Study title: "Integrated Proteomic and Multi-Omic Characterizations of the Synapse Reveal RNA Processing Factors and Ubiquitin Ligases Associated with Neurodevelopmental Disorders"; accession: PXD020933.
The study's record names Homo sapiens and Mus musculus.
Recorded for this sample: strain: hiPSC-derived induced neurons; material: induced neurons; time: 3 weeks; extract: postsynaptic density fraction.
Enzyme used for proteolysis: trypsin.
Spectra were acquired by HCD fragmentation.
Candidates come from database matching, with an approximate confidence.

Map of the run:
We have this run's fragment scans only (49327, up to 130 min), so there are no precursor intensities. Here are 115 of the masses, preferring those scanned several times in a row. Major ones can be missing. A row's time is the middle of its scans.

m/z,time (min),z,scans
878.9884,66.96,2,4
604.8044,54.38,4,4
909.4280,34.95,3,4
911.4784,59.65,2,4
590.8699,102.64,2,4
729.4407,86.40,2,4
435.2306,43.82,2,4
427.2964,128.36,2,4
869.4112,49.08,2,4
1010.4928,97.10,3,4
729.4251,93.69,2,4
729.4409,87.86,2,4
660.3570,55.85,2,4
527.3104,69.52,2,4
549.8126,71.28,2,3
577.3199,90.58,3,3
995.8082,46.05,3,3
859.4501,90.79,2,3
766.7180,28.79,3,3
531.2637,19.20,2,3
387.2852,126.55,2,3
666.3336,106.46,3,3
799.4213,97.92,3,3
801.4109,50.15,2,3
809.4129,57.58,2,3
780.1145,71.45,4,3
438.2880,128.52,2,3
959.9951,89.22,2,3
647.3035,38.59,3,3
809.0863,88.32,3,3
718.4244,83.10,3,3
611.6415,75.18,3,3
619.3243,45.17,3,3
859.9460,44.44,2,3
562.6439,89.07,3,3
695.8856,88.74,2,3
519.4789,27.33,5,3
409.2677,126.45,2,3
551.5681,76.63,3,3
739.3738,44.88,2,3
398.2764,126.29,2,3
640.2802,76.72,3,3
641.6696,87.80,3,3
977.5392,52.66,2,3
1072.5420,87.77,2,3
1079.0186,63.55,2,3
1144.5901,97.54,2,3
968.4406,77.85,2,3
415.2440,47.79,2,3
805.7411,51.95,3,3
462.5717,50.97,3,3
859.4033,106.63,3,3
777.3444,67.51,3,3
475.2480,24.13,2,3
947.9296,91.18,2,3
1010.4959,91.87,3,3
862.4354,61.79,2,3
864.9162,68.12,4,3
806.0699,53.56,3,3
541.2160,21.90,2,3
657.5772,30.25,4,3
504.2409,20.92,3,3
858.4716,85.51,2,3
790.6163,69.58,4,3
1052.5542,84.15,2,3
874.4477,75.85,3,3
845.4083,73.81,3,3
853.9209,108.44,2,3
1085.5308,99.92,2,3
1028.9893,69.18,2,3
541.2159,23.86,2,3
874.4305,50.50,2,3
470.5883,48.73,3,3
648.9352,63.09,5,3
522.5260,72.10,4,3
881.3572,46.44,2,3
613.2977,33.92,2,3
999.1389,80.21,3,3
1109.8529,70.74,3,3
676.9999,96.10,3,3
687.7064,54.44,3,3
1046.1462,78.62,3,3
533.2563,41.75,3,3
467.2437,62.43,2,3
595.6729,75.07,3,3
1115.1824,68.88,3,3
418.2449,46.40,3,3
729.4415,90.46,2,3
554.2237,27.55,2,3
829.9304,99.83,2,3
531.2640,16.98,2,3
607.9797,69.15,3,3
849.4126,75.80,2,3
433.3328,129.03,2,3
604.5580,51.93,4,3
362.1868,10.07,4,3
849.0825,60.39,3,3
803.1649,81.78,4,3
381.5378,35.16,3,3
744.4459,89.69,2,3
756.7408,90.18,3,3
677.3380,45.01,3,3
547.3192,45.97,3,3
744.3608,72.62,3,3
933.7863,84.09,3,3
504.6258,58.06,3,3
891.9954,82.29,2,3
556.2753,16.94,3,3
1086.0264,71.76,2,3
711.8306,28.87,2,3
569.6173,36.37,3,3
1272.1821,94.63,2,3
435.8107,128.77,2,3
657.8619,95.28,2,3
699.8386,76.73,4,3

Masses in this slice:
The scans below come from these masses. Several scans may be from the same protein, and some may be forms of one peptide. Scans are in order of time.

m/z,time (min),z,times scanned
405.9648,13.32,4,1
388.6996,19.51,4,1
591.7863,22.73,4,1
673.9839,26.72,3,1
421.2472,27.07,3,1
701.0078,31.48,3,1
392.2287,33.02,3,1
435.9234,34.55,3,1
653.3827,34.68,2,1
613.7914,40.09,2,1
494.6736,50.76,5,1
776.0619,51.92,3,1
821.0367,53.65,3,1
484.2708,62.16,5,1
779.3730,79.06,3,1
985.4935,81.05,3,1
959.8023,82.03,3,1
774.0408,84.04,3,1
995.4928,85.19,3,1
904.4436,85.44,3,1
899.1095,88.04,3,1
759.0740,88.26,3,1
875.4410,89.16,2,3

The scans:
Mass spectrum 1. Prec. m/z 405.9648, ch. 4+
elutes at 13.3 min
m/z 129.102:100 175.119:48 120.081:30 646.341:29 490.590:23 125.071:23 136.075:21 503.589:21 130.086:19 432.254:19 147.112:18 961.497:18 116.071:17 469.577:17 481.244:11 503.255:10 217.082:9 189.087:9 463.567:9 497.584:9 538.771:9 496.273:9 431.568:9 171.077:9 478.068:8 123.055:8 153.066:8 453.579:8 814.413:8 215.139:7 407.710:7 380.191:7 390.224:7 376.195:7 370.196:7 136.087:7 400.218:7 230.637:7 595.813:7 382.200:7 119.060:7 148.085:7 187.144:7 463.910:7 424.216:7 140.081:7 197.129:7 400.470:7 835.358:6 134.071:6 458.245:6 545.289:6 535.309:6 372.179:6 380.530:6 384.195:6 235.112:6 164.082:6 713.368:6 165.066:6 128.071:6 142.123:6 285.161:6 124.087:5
What each peak is: 175.119 -> y1, 432.254 -> y3, 285.161 -> y4^2+, 713.368 -> y6, 814.413 -> y7, 407.710 -> y7^2+, 961.497 -> y8, 481.244 -> y8^2+, 545.289 -> y9^2+, 595.813 -> y10^2+, 646.341 -> y11^2+, 469.577 -> y12^3+, 503.255 -> y13^3+, 215.139 -> b2, 197.129 -> b2-H2O, 187.144 -> a2, 120.081 -> Imm-F
Sequence: LTDTTKFTGSHKER
Assignment confidence: secure, 99%
From: Tubulin polymerization-promoting protein (TPPP, O94811)

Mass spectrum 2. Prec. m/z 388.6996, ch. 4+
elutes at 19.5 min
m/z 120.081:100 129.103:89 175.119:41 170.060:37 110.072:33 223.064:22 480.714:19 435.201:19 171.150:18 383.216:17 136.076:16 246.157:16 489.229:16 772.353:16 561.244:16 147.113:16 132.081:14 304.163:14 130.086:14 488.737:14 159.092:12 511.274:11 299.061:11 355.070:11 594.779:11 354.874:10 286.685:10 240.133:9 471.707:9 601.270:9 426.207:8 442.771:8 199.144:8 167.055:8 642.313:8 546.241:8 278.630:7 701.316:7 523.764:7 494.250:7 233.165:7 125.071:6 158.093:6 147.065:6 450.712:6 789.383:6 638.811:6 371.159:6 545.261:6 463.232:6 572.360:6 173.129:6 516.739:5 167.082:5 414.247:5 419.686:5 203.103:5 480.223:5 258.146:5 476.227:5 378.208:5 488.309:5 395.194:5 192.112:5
What each peak is: 175.119 -> y1, 246.157 -> y2, 383.216 -> y3, 192.112 -> y3^2+, 511.274 -> y4, 642.313 -> y5, 789.383 -> y6, 395.194 -> y6^2+, 523.764 -> y8^2+, 638.811 -> y10^2+, 426.207 -> y10^3+, 304.163 -> b7^3+, 158.093 -> y1-NH3, 494.250 -> y4-NH3, 772.353 -> y6-NH3, 450.712 -> y7-H2O^2+, 489.229 -> b4-NH3, 110.072 -> Imm-H, 120.081 -> Imm-F
Sequence: FKTEKEFMQHAR
Assignment confidence: secure, 99%
From: Large ribosomal subunit protein mL45 (MRPL45, Q9BRJ2)

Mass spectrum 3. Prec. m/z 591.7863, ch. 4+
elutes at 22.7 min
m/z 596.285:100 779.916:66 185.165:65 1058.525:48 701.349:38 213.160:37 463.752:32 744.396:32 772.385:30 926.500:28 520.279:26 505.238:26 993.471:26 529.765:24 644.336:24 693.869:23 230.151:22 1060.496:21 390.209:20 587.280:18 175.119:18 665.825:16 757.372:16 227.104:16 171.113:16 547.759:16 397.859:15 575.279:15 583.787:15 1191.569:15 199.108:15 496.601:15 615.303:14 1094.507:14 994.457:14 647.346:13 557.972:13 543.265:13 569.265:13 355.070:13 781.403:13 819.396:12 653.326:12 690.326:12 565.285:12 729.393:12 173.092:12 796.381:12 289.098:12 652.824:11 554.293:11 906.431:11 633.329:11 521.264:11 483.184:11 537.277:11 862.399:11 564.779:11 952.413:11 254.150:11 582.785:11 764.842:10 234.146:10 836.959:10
What each peak is: 234.146 -> y2, 647.346 -> y6, 819.396 -> y8, 906.431 -> y9, 993.471 -> y10, 1094.507 -> y11, 547.759 -> y11^2+, 1191.569 -> y12, 596.285 -> y12^2+, 397.859 -> y12^3+, 652.824 -> y13^2+, 701.349 -> b7, 772.385 -> b8, 587.280 -> b11^2+, 173.092 -> y3-H2O^2+, 554.293 -> b6-H2O, 764.842 -> b15-NH3^2+, 744.396 -> a8, 653.326 -> y13^2+ iso1
Sequence: KAEAATEAC[Carbamidomethyl]QLPTSSGDAGRESK
Assignment confidence: probable, 90%
From: DCN1-like protein 3 (DCUN1D3, Q8IWE4)

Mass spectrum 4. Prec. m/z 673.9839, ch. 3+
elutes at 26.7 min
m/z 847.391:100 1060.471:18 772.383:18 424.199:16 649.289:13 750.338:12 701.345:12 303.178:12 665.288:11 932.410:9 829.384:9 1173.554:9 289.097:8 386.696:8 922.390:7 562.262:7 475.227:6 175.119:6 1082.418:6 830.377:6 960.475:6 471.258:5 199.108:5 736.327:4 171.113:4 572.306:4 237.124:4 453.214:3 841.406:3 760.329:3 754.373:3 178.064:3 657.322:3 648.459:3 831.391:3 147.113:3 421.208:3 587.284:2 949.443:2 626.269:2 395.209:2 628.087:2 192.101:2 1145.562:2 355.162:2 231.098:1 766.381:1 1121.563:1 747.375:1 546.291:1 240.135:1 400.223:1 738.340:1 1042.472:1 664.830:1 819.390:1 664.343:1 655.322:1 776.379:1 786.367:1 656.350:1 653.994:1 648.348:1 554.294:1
Against scan 3, the neutral mass is about 344.19 Da lighter. The peaks in common include scan 3's b7, b8 and b11^2+. Shifted by that mass, divided by the ion's charge: that scan's y10 to 649.289 (y7 here), y11 to 750.338 (y8 here), y12 to 847.391 (y9 here), y12^2+ to 424.199 (y9^2+ here).
What each peak is: 175.119 -> y1, 303.178 -> y3, 475.227 -> y5, 562.262 -> y6, 649.289 -> y7, 750.338 -> y8, 847.391 -> y9, 424.199 -> y9^2+, 960.475 -> y10, 400.223 -> b4, 471.258 -> b5, 572.306 -> b6, 701.345 -> b7, 772.383 -> b8, 386.696 -> b8^2+, 932.410 -> b9, 1060.471 -> b10, 1173.554 -> b11, 587.284 -> b11^2+, 829.384 -> y9-H2O, 192.101 -> b4-NH3^2+, 554.294 -> b6-H2O, 754.373 -> b8-H2O, 1042.472 -> b10-H2O, 1145.562 -> a11, 171.113 -> internal PT-CO, 199.108 -> internal PT, 231.098 -> internal TE, 289.097 -> internal C[Carbamidomethyl]Q
Sequence: KAEAATEAC[Carbamidomethyl]QLPTSSGDAGR
Assignment confidence: secure, 99%
From: DCN1-like protein 3 (DCUN1D3, Q8IWE4)

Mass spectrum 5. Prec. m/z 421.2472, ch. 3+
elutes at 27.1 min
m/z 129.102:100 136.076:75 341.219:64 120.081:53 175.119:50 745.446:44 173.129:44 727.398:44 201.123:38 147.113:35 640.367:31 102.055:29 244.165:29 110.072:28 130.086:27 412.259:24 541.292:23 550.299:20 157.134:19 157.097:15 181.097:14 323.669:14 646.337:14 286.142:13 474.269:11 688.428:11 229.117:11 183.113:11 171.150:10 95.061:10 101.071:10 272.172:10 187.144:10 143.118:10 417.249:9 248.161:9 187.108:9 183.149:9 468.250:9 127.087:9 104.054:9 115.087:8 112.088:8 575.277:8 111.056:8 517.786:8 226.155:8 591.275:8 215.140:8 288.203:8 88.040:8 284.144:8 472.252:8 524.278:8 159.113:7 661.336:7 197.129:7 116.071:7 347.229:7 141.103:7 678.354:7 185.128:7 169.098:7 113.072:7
What each peak is: 175.119 -> y1, 288.203 -> y2, 474.269 -> y4, 468.250 -> y8^2+, 517.786 -> y9^2+, 88.040 -> Imm-D, 102.055 -> Imm-E, 112.088 -> Imm-R-NH3, 120.081 -> Imm-F
Sequence: KVVGEFKDALR
Assignment confidence: probable, 90%
From: Autophagy-related protein 101 (ATG101, Q9BSB4)

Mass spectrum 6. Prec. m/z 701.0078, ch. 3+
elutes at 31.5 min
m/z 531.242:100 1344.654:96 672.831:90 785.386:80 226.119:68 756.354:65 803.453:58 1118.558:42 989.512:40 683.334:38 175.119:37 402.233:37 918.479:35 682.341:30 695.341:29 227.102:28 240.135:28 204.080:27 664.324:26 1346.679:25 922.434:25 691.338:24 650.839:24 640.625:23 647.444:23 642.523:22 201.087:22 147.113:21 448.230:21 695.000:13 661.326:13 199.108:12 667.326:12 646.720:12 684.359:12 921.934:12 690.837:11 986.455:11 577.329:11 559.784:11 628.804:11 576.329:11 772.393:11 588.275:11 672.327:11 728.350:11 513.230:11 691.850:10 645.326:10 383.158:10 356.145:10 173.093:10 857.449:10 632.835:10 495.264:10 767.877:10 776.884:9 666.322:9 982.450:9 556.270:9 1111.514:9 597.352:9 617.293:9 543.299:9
What each peak is: none
Sequence: no peptide assigned

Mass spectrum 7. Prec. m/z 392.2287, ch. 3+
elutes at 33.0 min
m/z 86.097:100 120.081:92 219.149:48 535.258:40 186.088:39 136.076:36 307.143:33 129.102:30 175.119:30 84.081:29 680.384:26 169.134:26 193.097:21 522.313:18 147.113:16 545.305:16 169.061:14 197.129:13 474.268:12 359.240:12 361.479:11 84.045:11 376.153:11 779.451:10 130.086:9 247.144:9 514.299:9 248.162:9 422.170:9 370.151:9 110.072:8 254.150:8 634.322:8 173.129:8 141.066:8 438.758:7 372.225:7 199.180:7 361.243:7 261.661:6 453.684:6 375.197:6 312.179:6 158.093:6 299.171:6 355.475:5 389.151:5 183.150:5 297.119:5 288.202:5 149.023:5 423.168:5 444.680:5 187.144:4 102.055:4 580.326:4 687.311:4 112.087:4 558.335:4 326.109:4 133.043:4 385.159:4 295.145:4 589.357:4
What each peak is: 175.119 -> y1, 312.179 -> y2, 522.313 -> y4, 261.661 -> y4^2+, 680.384 -> y6, 779.451 -> y7, 438.758 -> y8^2+, 186.088 -> b2, 299.171 -> b3, 169.061 -> b2-NH3, 158.093 -> a2, 254.150 -> internal PVG, 86.097 -> Imm-L/I, 110.072 -> Imm-H, 112.087 -> Imm-R-NH3
Sequence: ANLPVGTPIHR
Assignment confidence: secure, 99%
From: Vesicular acetylcholine transporter (SLC18A3, Q16572)

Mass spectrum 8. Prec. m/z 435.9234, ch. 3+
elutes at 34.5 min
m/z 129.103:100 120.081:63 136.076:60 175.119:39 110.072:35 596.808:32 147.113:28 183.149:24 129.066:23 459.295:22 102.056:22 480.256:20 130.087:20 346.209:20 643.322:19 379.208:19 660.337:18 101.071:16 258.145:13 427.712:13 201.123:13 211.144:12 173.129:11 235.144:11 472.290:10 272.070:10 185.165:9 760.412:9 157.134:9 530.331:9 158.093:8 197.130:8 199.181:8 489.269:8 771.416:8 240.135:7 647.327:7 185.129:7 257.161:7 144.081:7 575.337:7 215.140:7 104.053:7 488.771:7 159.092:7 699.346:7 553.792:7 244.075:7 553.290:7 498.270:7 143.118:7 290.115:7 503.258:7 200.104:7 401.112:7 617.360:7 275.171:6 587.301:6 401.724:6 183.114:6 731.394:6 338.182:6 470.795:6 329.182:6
What each peak is: 147.113 -> y1, 275.171 -> y2, 346.209 -> y3, 459.295 -> y4, 530.331 -> y5, 617.360 -> y6, 731.394 -> y7, 129.103 -> y1-H2O, 130.087 -> y1-NH3, 257.161 -> y2-H2O, 258.145 -> y2-NH3, 329.182 -> y3-NH3, 211.144 -> b2-NH3, 101.071 -> Imm-Q, 120.081 -> Imm-F
Sequence: VKVTFNSALAQK
Assignment confidence: secure, 99%
From: Integral membrane protein 2B (ITM2B, Q9Y287)

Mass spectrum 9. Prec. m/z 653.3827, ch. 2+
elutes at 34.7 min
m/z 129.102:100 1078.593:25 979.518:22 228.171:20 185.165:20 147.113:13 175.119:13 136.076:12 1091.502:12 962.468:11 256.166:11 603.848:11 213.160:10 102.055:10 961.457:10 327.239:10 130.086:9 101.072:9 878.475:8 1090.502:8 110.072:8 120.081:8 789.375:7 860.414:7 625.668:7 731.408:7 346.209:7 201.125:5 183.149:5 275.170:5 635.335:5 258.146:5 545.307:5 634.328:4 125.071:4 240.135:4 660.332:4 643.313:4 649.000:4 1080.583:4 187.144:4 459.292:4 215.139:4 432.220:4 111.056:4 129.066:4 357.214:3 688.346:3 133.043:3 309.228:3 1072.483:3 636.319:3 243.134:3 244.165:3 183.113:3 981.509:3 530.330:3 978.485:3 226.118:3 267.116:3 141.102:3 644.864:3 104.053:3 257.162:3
Same neutral mass as scan 8, at another charge and at about the same time. Shared peaks include scan 8's y1, y2, y3, y4, y5 and y7.
What each peak is: 147.113 -> y1, 275.170 -> y2, 346.209 -> y3, 459.292 -> y4, 530.330 -> y5, 731.408 -> y7, 878.475 -> y8, 979.518 -> y9, 1078.593 -> y10, 603.848 -> y11^2+, 228.171 -> b2, 327.239 -> b3, 129.102 -> y1-H2O, 130.086 -> y1-NH3, 257.162 -> y2-H2O, 258.146 -> y2-NH3, 309.228 -> b3-H2O, 644.864 -> parent-NH3^2+, 256.166 -> internal ALA, 101.072 -> Imm-Q, 120.081 -> Imm-F
Sequence: VKVTFNSALAQK
Assignment confidence: secure, 99%
From: Integral membrane protein 2B (ITM2B, Q9Y287)

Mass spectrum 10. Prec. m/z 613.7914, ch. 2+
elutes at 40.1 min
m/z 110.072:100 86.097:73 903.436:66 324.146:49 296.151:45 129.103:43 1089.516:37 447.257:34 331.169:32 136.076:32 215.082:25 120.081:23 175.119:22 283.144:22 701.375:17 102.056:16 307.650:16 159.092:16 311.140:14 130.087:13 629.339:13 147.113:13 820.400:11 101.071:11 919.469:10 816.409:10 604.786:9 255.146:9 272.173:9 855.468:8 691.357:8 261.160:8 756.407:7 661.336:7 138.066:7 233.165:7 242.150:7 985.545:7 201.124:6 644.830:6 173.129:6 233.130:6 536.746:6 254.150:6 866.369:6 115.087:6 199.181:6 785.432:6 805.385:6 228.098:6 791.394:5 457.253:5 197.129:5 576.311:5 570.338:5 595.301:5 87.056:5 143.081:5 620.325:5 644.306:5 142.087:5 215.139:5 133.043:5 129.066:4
What each peak is: 175.119 -> y1, 272.173 -> y2, 457.253 -> y4, 570.338 -> y5, 701.375 -> y6, 816.409 -> y7, 903.436 -> y8, 1089.516 -> y9, 324.146 -> b2, 255.146 -> y2-NH3, 536.746 -> y9-NH3^2+, 296.151 -> a2, 604.786 -> parent-H2O^2+, 86.097 -> Imm-L/I, 87.056 -> Imm-N, 110.072 -> Imm-H, 159.092 -> Imm-W
Sequence: HWSDMLANPR
Assignment confidence: secure, 99%
From: Synaptotagmin-1 (SYT1, P21579) (or a close relative)

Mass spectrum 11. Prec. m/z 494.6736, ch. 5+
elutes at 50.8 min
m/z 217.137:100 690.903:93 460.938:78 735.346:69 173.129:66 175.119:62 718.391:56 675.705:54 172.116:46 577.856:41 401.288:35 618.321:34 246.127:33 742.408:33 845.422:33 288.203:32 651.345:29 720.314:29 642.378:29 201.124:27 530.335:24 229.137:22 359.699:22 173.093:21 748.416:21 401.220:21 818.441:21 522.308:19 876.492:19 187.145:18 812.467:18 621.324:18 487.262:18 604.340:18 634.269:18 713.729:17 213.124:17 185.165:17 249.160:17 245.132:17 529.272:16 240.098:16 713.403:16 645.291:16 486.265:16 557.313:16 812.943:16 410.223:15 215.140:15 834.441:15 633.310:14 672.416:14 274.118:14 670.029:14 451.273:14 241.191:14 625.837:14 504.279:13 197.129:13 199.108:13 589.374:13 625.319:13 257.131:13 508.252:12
What each peak is: 175.119 -> y1, 288.203 -> y2, 401.288 -> y3, 530.335 -> y4, 577.856 -> y10^2+, 642.378 -> y11^2+, 690.903 -> y12^2+, 460.938 -> y12^3+, 748.416 -> y13^2+, 812.467 -> y14^2+, 876.492 -> y15^2+, 675.705 -> y17^3+, 713.403 -> y18^3+, 742.408 -> y19^3+, 245.132 -> b2, 217.137 -> a2, 173.093 -> internal TA, 173.129 -> internal IS-CO, 199.108 -> internal PT, 201.124 -> internal IS
Sequence: MISLC[Carbamidomethyl]LQKDPEKRPTAAELLR
Assignment confidence: secure, 99%
From: Serine/threonine-protein kinase OSR1 (OXSR1, O95747)

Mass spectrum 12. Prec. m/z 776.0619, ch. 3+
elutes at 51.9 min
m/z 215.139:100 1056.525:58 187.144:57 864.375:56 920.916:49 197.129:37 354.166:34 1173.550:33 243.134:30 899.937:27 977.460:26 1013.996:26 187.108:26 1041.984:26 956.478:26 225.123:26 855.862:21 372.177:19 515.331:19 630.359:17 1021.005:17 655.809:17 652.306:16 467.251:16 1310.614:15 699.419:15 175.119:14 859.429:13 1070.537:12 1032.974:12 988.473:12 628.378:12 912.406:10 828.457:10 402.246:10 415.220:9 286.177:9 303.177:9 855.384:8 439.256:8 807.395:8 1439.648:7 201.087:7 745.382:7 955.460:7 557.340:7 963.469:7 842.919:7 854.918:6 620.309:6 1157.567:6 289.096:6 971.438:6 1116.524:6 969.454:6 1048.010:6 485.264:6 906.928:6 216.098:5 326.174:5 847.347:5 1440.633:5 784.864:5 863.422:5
What each peak is: 187.108 -> y2, 557.340 -> y5, 628.378 -> y6, 699.419 -> y7, 828.457 -> y8, 1157.567 -> y11, 807.395 -> y15^2+, 842.919 -> y16^2+, 899.937 -> y17^2+, 956.478 -> y18^2+, 1021.005 -> y19^2+, 1056.525 -> y20^2+, 215.139 -> b2, 286.177 -> b3, 415.220 -> b4, 1013.996 -> b19^2+, 1070.537 -> b20^2+, 1048.010 -> y20-NH3^2+, 197.129 -> b2-H2O, 187.144 -> a2, 201.087 -> internal AE
Sequence: TLAEINANRADAEEEAATRIPA
Assignment confidence: secure, 99%
From: Cytoplasmic dynein 1 intermediate chain 2 (DYNC1I2, Q13409)
Looks chimeric with: EIELLC[Carbamidomethyl]QEHGQENDDLVQR, 3+, precursor 775.70. Ions: 175.119 -> y1, 243.134 -> b2, 303.177 -> y2, 372.177 -> b3, 402.246 -> y3, 485.264 -> b4, 515.331 -> y4, 630.359 -> y5, 745.382 -> y6, 859.429 -> y7, 988.473 -> y8, 1116.524 -> y9, 1173.550 -> y10, 1310.614 -> y11, 1439.648 -> y12

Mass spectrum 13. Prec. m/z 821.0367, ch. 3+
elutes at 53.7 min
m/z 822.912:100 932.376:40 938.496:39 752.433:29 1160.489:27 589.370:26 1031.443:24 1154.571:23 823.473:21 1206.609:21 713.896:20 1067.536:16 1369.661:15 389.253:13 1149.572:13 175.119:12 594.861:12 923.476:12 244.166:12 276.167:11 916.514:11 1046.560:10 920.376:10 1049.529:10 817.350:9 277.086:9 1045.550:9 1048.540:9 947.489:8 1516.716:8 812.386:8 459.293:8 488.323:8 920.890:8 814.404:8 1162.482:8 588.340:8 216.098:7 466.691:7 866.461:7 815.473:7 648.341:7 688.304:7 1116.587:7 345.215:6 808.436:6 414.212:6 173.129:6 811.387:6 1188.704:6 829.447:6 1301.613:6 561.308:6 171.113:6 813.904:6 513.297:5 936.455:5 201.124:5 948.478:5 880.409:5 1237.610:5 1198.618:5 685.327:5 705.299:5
What each peak is: 175.119 -> y1, 276.167 -> y2, 389.253 -> y3, 488.323 -> y4, 589.370 -> y5, 752.433 -> y6, 823.473 -> y7, 938.496 -> y8, 1067.536 -> y9, 1154.571 -> y10, 1301.613 -> y11, 688.304 -> b5, 817.350 -> b6, 932.376 -> b7, 466.691 -> b7^2+, 1031.443 -> b8, 1160.489 -> b9, 1049.529 -> y9-H2O, 1237.610 -> y11-CH4SO, 173.129 -> internal TV-CO, 201.124 -> internal TV, 277.086 -> internal EM[Oxidation]
Sequence: IRC[Carbamidomethyl]EEEDVEM[Oxidation]SEDAYTVLTR
Assignment confidence: secure, 99%
From: RuvB-like 2 (RUVBL2, Q9Y230)

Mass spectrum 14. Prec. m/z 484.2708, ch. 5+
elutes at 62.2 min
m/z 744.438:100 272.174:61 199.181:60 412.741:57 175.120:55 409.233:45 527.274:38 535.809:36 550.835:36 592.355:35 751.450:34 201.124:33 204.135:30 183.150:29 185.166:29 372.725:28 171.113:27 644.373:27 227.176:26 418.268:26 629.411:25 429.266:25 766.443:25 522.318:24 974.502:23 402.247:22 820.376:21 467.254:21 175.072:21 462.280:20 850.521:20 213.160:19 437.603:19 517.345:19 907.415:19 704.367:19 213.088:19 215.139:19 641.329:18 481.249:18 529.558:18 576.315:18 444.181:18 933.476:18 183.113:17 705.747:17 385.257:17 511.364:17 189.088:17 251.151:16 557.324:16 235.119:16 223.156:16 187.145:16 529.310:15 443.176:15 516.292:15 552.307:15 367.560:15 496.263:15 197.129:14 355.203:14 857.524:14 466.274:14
What each peak is: 204.135 -> y2, 418.268 -> y4, 517.345 -> y5, 751.450 -> y7, 251.151 -> y7^3+, 850.521 -> y8, 550.835 -> y10^2+, 367.560 -> y10^3+, 437.603 -> y12^3+, 175.072 -> b2, 201.124 -> y4-NH3^2+
Sequence: SSEYERIEIPIHIVPHVTIGK
Assignment confidence: probable, 90%
From: Isoform 3 of Lys-63-specific deubiquitinase BRCC36 (BRCC3, P46736-3)

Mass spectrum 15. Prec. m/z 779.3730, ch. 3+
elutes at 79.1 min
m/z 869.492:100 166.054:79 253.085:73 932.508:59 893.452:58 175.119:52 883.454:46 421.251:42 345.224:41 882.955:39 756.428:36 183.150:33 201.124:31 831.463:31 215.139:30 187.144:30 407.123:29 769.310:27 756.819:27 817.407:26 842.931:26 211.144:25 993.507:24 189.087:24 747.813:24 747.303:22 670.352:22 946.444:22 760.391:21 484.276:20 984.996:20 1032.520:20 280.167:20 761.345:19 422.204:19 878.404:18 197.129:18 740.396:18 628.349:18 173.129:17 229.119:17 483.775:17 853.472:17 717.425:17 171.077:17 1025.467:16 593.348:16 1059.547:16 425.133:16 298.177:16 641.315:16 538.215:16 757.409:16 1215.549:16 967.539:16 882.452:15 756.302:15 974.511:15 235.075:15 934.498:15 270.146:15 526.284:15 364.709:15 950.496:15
What each peak is: 166.054 -> y1, 253.085 -> y2, 425.133 -> y4, 538.215 -> y5, 593.348 -> b5, 869.492 -> b7, 483.775 -> b8^2+, 984.996 -> b18^2+, 189.087 -> y2-CH4SO, 235.075 -> y2-H2O, 407.123 -> y4-H2O, 280.167 -> internal PLS-H2O, 298.177 -> internal PLS, 641.315 -> internal PLSLDD, 484.276 -> b8^2+ iso1
Sequence: HKVDLYLPLSLDDSDSLGDSM[Oxidation]
Assignment confidence: probable, 90%
From: Neuronal migration protein doublecortin (Dcx, O88809, Mus musculus)

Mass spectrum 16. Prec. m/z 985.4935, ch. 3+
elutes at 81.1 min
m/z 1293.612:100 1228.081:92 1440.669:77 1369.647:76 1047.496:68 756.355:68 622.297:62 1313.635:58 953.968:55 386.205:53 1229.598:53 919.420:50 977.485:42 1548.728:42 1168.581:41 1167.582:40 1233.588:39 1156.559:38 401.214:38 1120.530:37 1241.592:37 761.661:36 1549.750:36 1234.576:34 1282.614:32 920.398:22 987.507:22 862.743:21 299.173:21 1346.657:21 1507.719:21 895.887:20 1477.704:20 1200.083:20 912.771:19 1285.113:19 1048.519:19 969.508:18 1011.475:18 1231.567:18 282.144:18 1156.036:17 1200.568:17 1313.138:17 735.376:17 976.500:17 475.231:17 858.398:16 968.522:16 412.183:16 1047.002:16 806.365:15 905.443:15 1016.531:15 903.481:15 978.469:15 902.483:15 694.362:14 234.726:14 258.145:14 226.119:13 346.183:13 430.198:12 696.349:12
What each peak is: 401.214 -> y3, 756.355 -> y6, 919.420 -> y7, 1233.588 -> y10, 1346.657 -> y11, 1477.704 -> y12, 1548.728 -> y13, 953.968 -> y17^2+, 1011.475 -> y18^2+, 1047.002 -> y19^2+, 1120.530 -> y20^2+, 1156.036 -> y21^2+, 1228.081 -> y23^2+, 1313.138 -> y25^2+, 386.205 -> b4, 1047.496 -> b11, 258.145 -> internal LGS, 299.173 -> internal LQG, 1313.635 -> y25^2+ iso1
Sequence: SLQGLGSAFADTSGIAMIADKYPEEPER isolated at M+1
Assignment confidence: probable, 90%
From: Vesicular acetylcholine transporter (SLC18A3, Q16572)

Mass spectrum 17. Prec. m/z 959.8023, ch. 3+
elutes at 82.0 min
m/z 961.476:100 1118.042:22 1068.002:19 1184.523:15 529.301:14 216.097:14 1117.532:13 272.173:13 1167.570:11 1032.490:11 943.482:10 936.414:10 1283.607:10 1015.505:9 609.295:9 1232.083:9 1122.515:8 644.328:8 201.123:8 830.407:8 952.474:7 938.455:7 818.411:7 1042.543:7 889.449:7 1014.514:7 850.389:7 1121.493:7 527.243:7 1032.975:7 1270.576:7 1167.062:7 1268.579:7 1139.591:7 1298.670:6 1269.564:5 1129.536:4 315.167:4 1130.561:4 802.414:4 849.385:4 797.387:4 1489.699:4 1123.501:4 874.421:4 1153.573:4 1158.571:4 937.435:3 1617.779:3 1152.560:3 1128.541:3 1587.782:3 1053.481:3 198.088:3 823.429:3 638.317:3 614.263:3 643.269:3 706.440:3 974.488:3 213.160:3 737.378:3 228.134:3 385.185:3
What each peak is: 272.173 -> y2, 818.411 -> y6, 889.449 -> y7, 1139.591 -> y9, 952.474 -> y16^2+, 1032.490 -> y17^2+, 1068.002 -> y18^2+, 1117.532 -> y19^2+, 1167.062 -> y20^2+, 201.123 -> b2, 315.167 -> b3, 644.328 -> b6, 943.482 -> y16-H2O^2+, 1158.571 -> y20-NH3^2+, 527.243 -> b5-H2O, 1118.042 -> y19^2+ iso1, 1167.570 -> y20^2+ iso1
Sequence: SINTEVVAC[Carbamidomethyl]SVDSQFTHLAW[Dioxidation]INTPR
Assignment confidence: outside chance, 35%
From: Peroxiredoxin-4 (PRDX4, Q13162), if the peptide is right

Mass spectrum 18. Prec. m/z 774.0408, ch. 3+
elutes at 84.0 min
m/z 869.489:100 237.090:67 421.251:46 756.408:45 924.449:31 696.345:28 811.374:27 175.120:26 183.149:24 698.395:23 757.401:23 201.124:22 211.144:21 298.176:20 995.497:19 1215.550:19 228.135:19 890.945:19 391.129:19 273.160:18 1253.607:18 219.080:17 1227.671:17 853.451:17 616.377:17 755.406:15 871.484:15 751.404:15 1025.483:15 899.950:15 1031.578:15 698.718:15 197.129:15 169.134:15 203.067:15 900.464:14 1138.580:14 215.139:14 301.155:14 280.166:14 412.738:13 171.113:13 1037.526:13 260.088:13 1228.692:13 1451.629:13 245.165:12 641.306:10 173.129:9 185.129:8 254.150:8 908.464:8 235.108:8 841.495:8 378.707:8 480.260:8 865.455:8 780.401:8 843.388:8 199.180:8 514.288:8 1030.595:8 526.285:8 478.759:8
What each peak is: 237.090 -> y2, 1451.629 -> y14, 480.260 -> b4, 756.408 -> b6, 378.707 -> b6^2+, 869.489 -> b7, 755.406 -> b13^2+, 899.950 -> b16^2+, 219.080 -> y2-H2O, 391.129 -> y4-H2O, 890.945 -> b16-H2O^2+, 841.495 -> a7, 260.088 -> internal GDS, 280.166 -> internal PLS-H2O, 298.176 -> internal PLS
Sequence: HKVDLYLPLSLDDSDSLGDSM
Assignment confidence: probable, 90%
From: Neuronal migration protein doublecortin (Dcx, O88809, Mus musculus)

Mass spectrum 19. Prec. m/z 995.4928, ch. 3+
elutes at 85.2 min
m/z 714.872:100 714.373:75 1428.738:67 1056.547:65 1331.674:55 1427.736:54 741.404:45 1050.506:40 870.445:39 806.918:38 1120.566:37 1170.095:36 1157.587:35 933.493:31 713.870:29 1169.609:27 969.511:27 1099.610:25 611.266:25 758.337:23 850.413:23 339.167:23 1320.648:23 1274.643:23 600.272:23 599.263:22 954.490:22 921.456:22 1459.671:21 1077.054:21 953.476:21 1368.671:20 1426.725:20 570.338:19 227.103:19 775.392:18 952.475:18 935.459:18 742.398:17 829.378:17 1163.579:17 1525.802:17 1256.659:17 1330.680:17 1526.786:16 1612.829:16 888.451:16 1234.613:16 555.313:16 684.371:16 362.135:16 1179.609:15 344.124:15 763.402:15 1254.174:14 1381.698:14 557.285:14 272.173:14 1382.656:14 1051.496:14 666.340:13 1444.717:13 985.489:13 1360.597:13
What each peak is: 570.338 -> y5, 684.371 -> y6, 741.404 -> y7, 870.445 -> y8, 969.511 -> y9, 1056.547 -> y10, 1169.609 -> y11, 1256.659 -> y12, 1428.738 -> y14, 714.872 -> y14^2+, 1525.802 -> y15, 763.402 -> y15^2+, 985.489 -> y19^2+, 1360.597 -> b11, 1459.671 -> b12, 952.475 -> y9-NH3, 953.476 -> y9-NH3 iso1
Sequence: LDLW[Dioxidation]NLNNDTEVPTASISVEGNPALNR
Assignment confidence: outside chance, 35%
From: Cytoplasmic dynein 1 intermediate chain 2 (DYNC1I2, Q13409), if the peptide is right

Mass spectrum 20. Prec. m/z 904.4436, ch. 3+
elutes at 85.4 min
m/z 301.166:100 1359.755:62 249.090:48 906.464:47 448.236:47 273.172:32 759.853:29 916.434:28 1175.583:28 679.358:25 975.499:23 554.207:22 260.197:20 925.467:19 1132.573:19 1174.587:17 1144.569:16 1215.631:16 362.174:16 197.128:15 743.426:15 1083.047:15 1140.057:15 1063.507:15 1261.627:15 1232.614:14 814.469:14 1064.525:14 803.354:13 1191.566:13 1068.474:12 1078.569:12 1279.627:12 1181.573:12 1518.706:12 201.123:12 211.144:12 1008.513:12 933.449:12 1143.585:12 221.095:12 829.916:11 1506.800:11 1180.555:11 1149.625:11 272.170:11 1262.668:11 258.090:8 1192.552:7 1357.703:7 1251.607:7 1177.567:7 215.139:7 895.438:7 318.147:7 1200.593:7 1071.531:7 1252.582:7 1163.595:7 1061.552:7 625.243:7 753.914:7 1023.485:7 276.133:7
What each peak is: 260.197 -> y2, 933.449 -> y9, 1061.552 -> y10, 1132.573 -> y11, 1279.627 -> y12, 975.499 -> y18^2+, 1140.057 -> y21^2+, 1175.583 -> y22^2+, 249.090 -> b2, 362.174 -> b3, 916.434 -> y9-NH3, 1215.631 -> y12-CH4SO, 1261.627 -> y12-H2O, 221.095 -> a2
Sequence: M[Oxidation]TLADDVTLDDLIM[Oxidation]AKDDLSGADIK
Assignment confidence: probable, 90%
From: 26S proteasome regulatory subunit 4 (PSMC1, P62191)

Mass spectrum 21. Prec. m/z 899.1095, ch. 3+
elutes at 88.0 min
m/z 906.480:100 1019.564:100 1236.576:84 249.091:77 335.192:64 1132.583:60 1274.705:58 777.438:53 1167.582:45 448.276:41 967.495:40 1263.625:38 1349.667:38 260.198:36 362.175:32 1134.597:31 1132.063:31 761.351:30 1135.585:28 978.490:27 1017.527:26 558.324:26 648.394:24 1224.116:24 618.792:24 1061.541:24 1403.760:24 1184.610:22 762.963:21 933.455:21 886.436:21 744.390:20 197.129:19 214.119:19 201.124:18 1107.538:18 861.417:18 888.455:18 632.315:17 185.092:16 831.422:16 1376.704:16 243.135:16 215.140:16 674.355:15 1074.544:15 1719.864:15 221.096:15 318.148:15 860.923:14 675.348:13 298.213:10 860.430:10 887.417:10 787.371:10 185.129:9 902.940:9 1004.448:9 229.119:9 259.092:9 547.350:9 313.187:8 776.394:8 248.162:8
Against scan 20, the neutral mass is about 16.00 Da lighter. Shared peaks include that scan's b2, b3, y2, y9, y10 and y11. Moved by the same mass, divided by the ion's charge: that scan's y12 to 1263.625, y18^2+ to 967.495, y21^2+ to 1132.063, y22^2+ to 1167.582.
What each peak is: 260.198 -> y2, 933.455 -> y9, 1061.541 -> y10, 1132.583 -> y11, 1263.625 -> y12, 632.315 -> y12^2+, 1376.704 -> y13, 1719.864 -> y16, 860.430 -> y16^2+, 967.495 -> y18^2+, 1074.544 -> y20^2+, 1132.063 -> y21^2+, 1167.582 -> y22^2+, 1224.116 -> y23^2+, 249.091 -> b2, 362.175 -> b3, 243.135 -> y5-H2O^2+, 185.092 -> b2-CH4SO, 221.096 -> a2
Sequence: M[Oxidation]TLADDVTLDDLIMAKDDLSGADIK
Assignment confidence: secure, 99%
From: 26S proteasome regulatory subunit 4 (PSMC1, P62191)

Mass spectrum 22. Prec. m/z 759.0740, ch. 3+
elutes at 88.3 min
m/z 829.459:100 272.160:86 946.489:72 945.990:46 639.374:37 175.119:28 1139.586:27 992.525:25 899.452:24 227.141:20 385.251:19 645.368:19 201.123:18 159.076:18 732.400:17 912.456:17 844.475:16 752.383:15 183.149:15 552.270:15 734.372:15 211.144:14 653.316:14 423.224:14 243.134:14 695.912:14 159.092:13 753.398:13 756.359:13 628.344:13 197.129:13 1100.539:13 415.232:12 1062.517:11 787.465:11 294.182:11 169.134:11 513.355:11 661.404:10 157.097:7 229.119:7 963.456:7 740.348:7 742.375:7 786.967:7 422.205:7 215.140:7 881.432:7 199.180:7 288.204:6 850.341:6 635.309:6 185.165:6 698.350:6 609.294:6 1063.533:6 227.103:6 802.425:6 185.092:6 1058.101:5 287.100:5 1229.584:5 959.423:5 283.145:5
What each peak is: 175.119 -> y1, 288.204 -> y2, 645.368 -> y5, 732.400 -> y6, 829.459 -> y7, 415.232 -> y7^2+, 992.525 -> y8, 1139.586 -> y9, 945.990 -> y16^2+, 159.076 -> b2, 272.160 -> b3, 385.251 -> b4, 628.344 -> y5-NH3, 753.398 -> parent-NH3^3+, 157.097 -> internal PS-CO, 169.134 -> internal PV-CO, 183.149 -> internal IP-CO, 185.092 -> internal PS, 197.129 -> internal PV, 201.123 -> internal TV, 211.144 -> internal IP, 229.119 -> internal VE, 294.182 -> internal PPV, 423.224 -> internal PPVE, 552.270 -> internal PPVEE, 653.316 -> internal PPVEET, 946.489 -> y16^2+ iso1
Sequence: SALIPPVEETVFYPSPYPIR
Assignment confidence: secure, 99%
From: Presenilin-associated rhomboid-like protein, mitochondrial (PARL, Q9H300)

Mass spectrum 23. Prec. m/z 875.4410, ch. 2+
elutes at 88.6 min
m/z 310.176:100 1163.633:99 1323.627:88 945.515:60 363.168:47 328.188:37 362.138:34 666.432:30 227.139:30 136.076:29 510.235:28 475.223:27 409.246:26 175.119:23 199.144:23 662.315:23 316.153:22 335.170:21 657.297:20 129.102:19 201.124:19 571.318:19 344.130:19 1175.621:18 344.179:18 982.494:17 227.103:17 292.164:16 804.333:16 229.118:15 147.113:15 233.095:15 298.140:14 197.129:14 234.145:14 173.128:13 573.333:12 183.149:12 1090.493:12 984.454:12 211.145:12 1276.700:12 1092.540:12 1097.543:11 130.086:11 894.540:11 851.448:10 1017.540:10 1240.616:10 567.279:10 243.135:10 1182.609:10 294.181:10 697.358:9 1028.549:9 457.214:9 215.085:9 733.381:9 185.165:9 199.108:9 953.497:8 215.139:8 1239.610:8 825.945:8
What each peak is: 147.113 -> y1, 310.176 -> y2, 567.279 -> y5, 229.118 -> b2, 1239.610 -> b12, 129.102 -> y1-H2O, 130.086 -> y1-NH3, 292.164 -> y2-H2O, 201.124 -> a2, 136.076 -> Imm-Y, 1240.616 -> b12 iso1
Sequence: VEPRRSDPGTSGEAYK isolated at M+1
Assignment confidence: favoured, 70%
From: Presenilin-associated rhomboid-like protein, mitochondrial (PARL, Q9H300), if the peptide is right

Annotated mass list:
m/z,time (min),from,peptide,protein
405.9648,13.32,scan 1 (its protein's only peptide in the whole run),LTDTTKFTGSHKER,TPPP (rests on one peptide)
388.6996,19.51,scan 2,FKTEKEFMQHAR,MRPL45
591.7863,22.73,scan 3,KAEAATEAC[Carbamidomethyl]QLPTSSGDAGRESK,DCUN1D3
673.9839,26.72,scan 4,KAEAATEAC[Carbamidomethyl]QLPTSSGDAGR,DCUN1D3
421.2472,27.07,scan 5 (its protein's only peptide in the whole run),KVVGEFKDALR,ATG101 (rests on one peptide)
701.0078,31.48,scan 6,unknown,-
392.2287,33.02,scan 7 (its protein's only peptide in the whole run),ANLPVGTPIHR,SLC18A3 (rests on one peptide)
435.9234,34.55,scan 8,VKVTFNSALAQK,ITM2B
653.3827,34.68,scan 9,VKVTFNSALAQK,ITM2B
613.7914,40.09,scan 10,HWSDMLANPR,SYT1 (or a close relative)
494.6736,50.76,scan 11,MISLC[Carbamidomethyl]LQKDPEKRPTAAELLR,OXSR1
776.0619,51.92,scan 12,TLAEINANRADAEEEAATRIPA,DYNC1I2
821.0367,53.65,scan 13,IRC[Carbamidomethyl]EEEDVEM[Oxidation]SEDAYTVLTR,RUVBL2
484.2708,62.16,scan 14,SSEYERIEIPIHIVPHVTIGK,BRCC3
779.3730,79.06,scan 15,HKVDLYLPLSLDDSDSLGDSM[Oxidation],Dcx
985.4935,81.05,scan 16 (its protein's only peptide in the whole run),SLQGLGSAFADTSGIAMIADKYPEEPER isolated at M+1,SLC18A3 (rests on one peptide)
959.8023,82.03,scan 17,SINTEVVAC[Carbamidomethyl]SVDSQFTHLAW[Dioxidation]INTPR (only a guess),"PRDX4, if the peptide is right"
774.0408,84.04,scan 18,HKVDLYLPLSLDDSDSLGDSM,Dcx
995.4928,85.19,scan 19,LDLW[Dioxidation]NLNNDTEVPTASISVEGNPALNR (only a guess),"DYNC1I2, if the peptide is right"
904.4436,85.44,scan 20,M[Oxidation]TLADDVTLDDLIM[Oxidation]AKDDLSGADIK,PSMC1
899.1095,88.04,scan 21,M[Oxidation]TLADDVTLDDLIMAKDDLSGADIK,PSMC1
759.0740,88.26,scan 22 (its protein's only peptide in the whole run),SALIPPVEETVFYPSPYPIR,PARL (rests on one peptide)
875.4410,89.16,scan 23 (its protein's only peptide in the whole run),VEPRRSDPGTSGEAYK isolated at M+1 (uncertain),"PARL, if the peptide is right (rests on one peptide)"

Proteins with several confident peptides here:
- Scans 3 and 4: 2 peptides of DCN1-like protein 3 (DCUN1D3, Q8IWE4). These scans cover residues 58-80 of its 304 residues.
- Scans 7 and 16: 2 peptides of Vesicular acetylcholine transporter (SLC18A3, Q16572). These scans cover residues 183-210 and 274-284 of its 532 residues.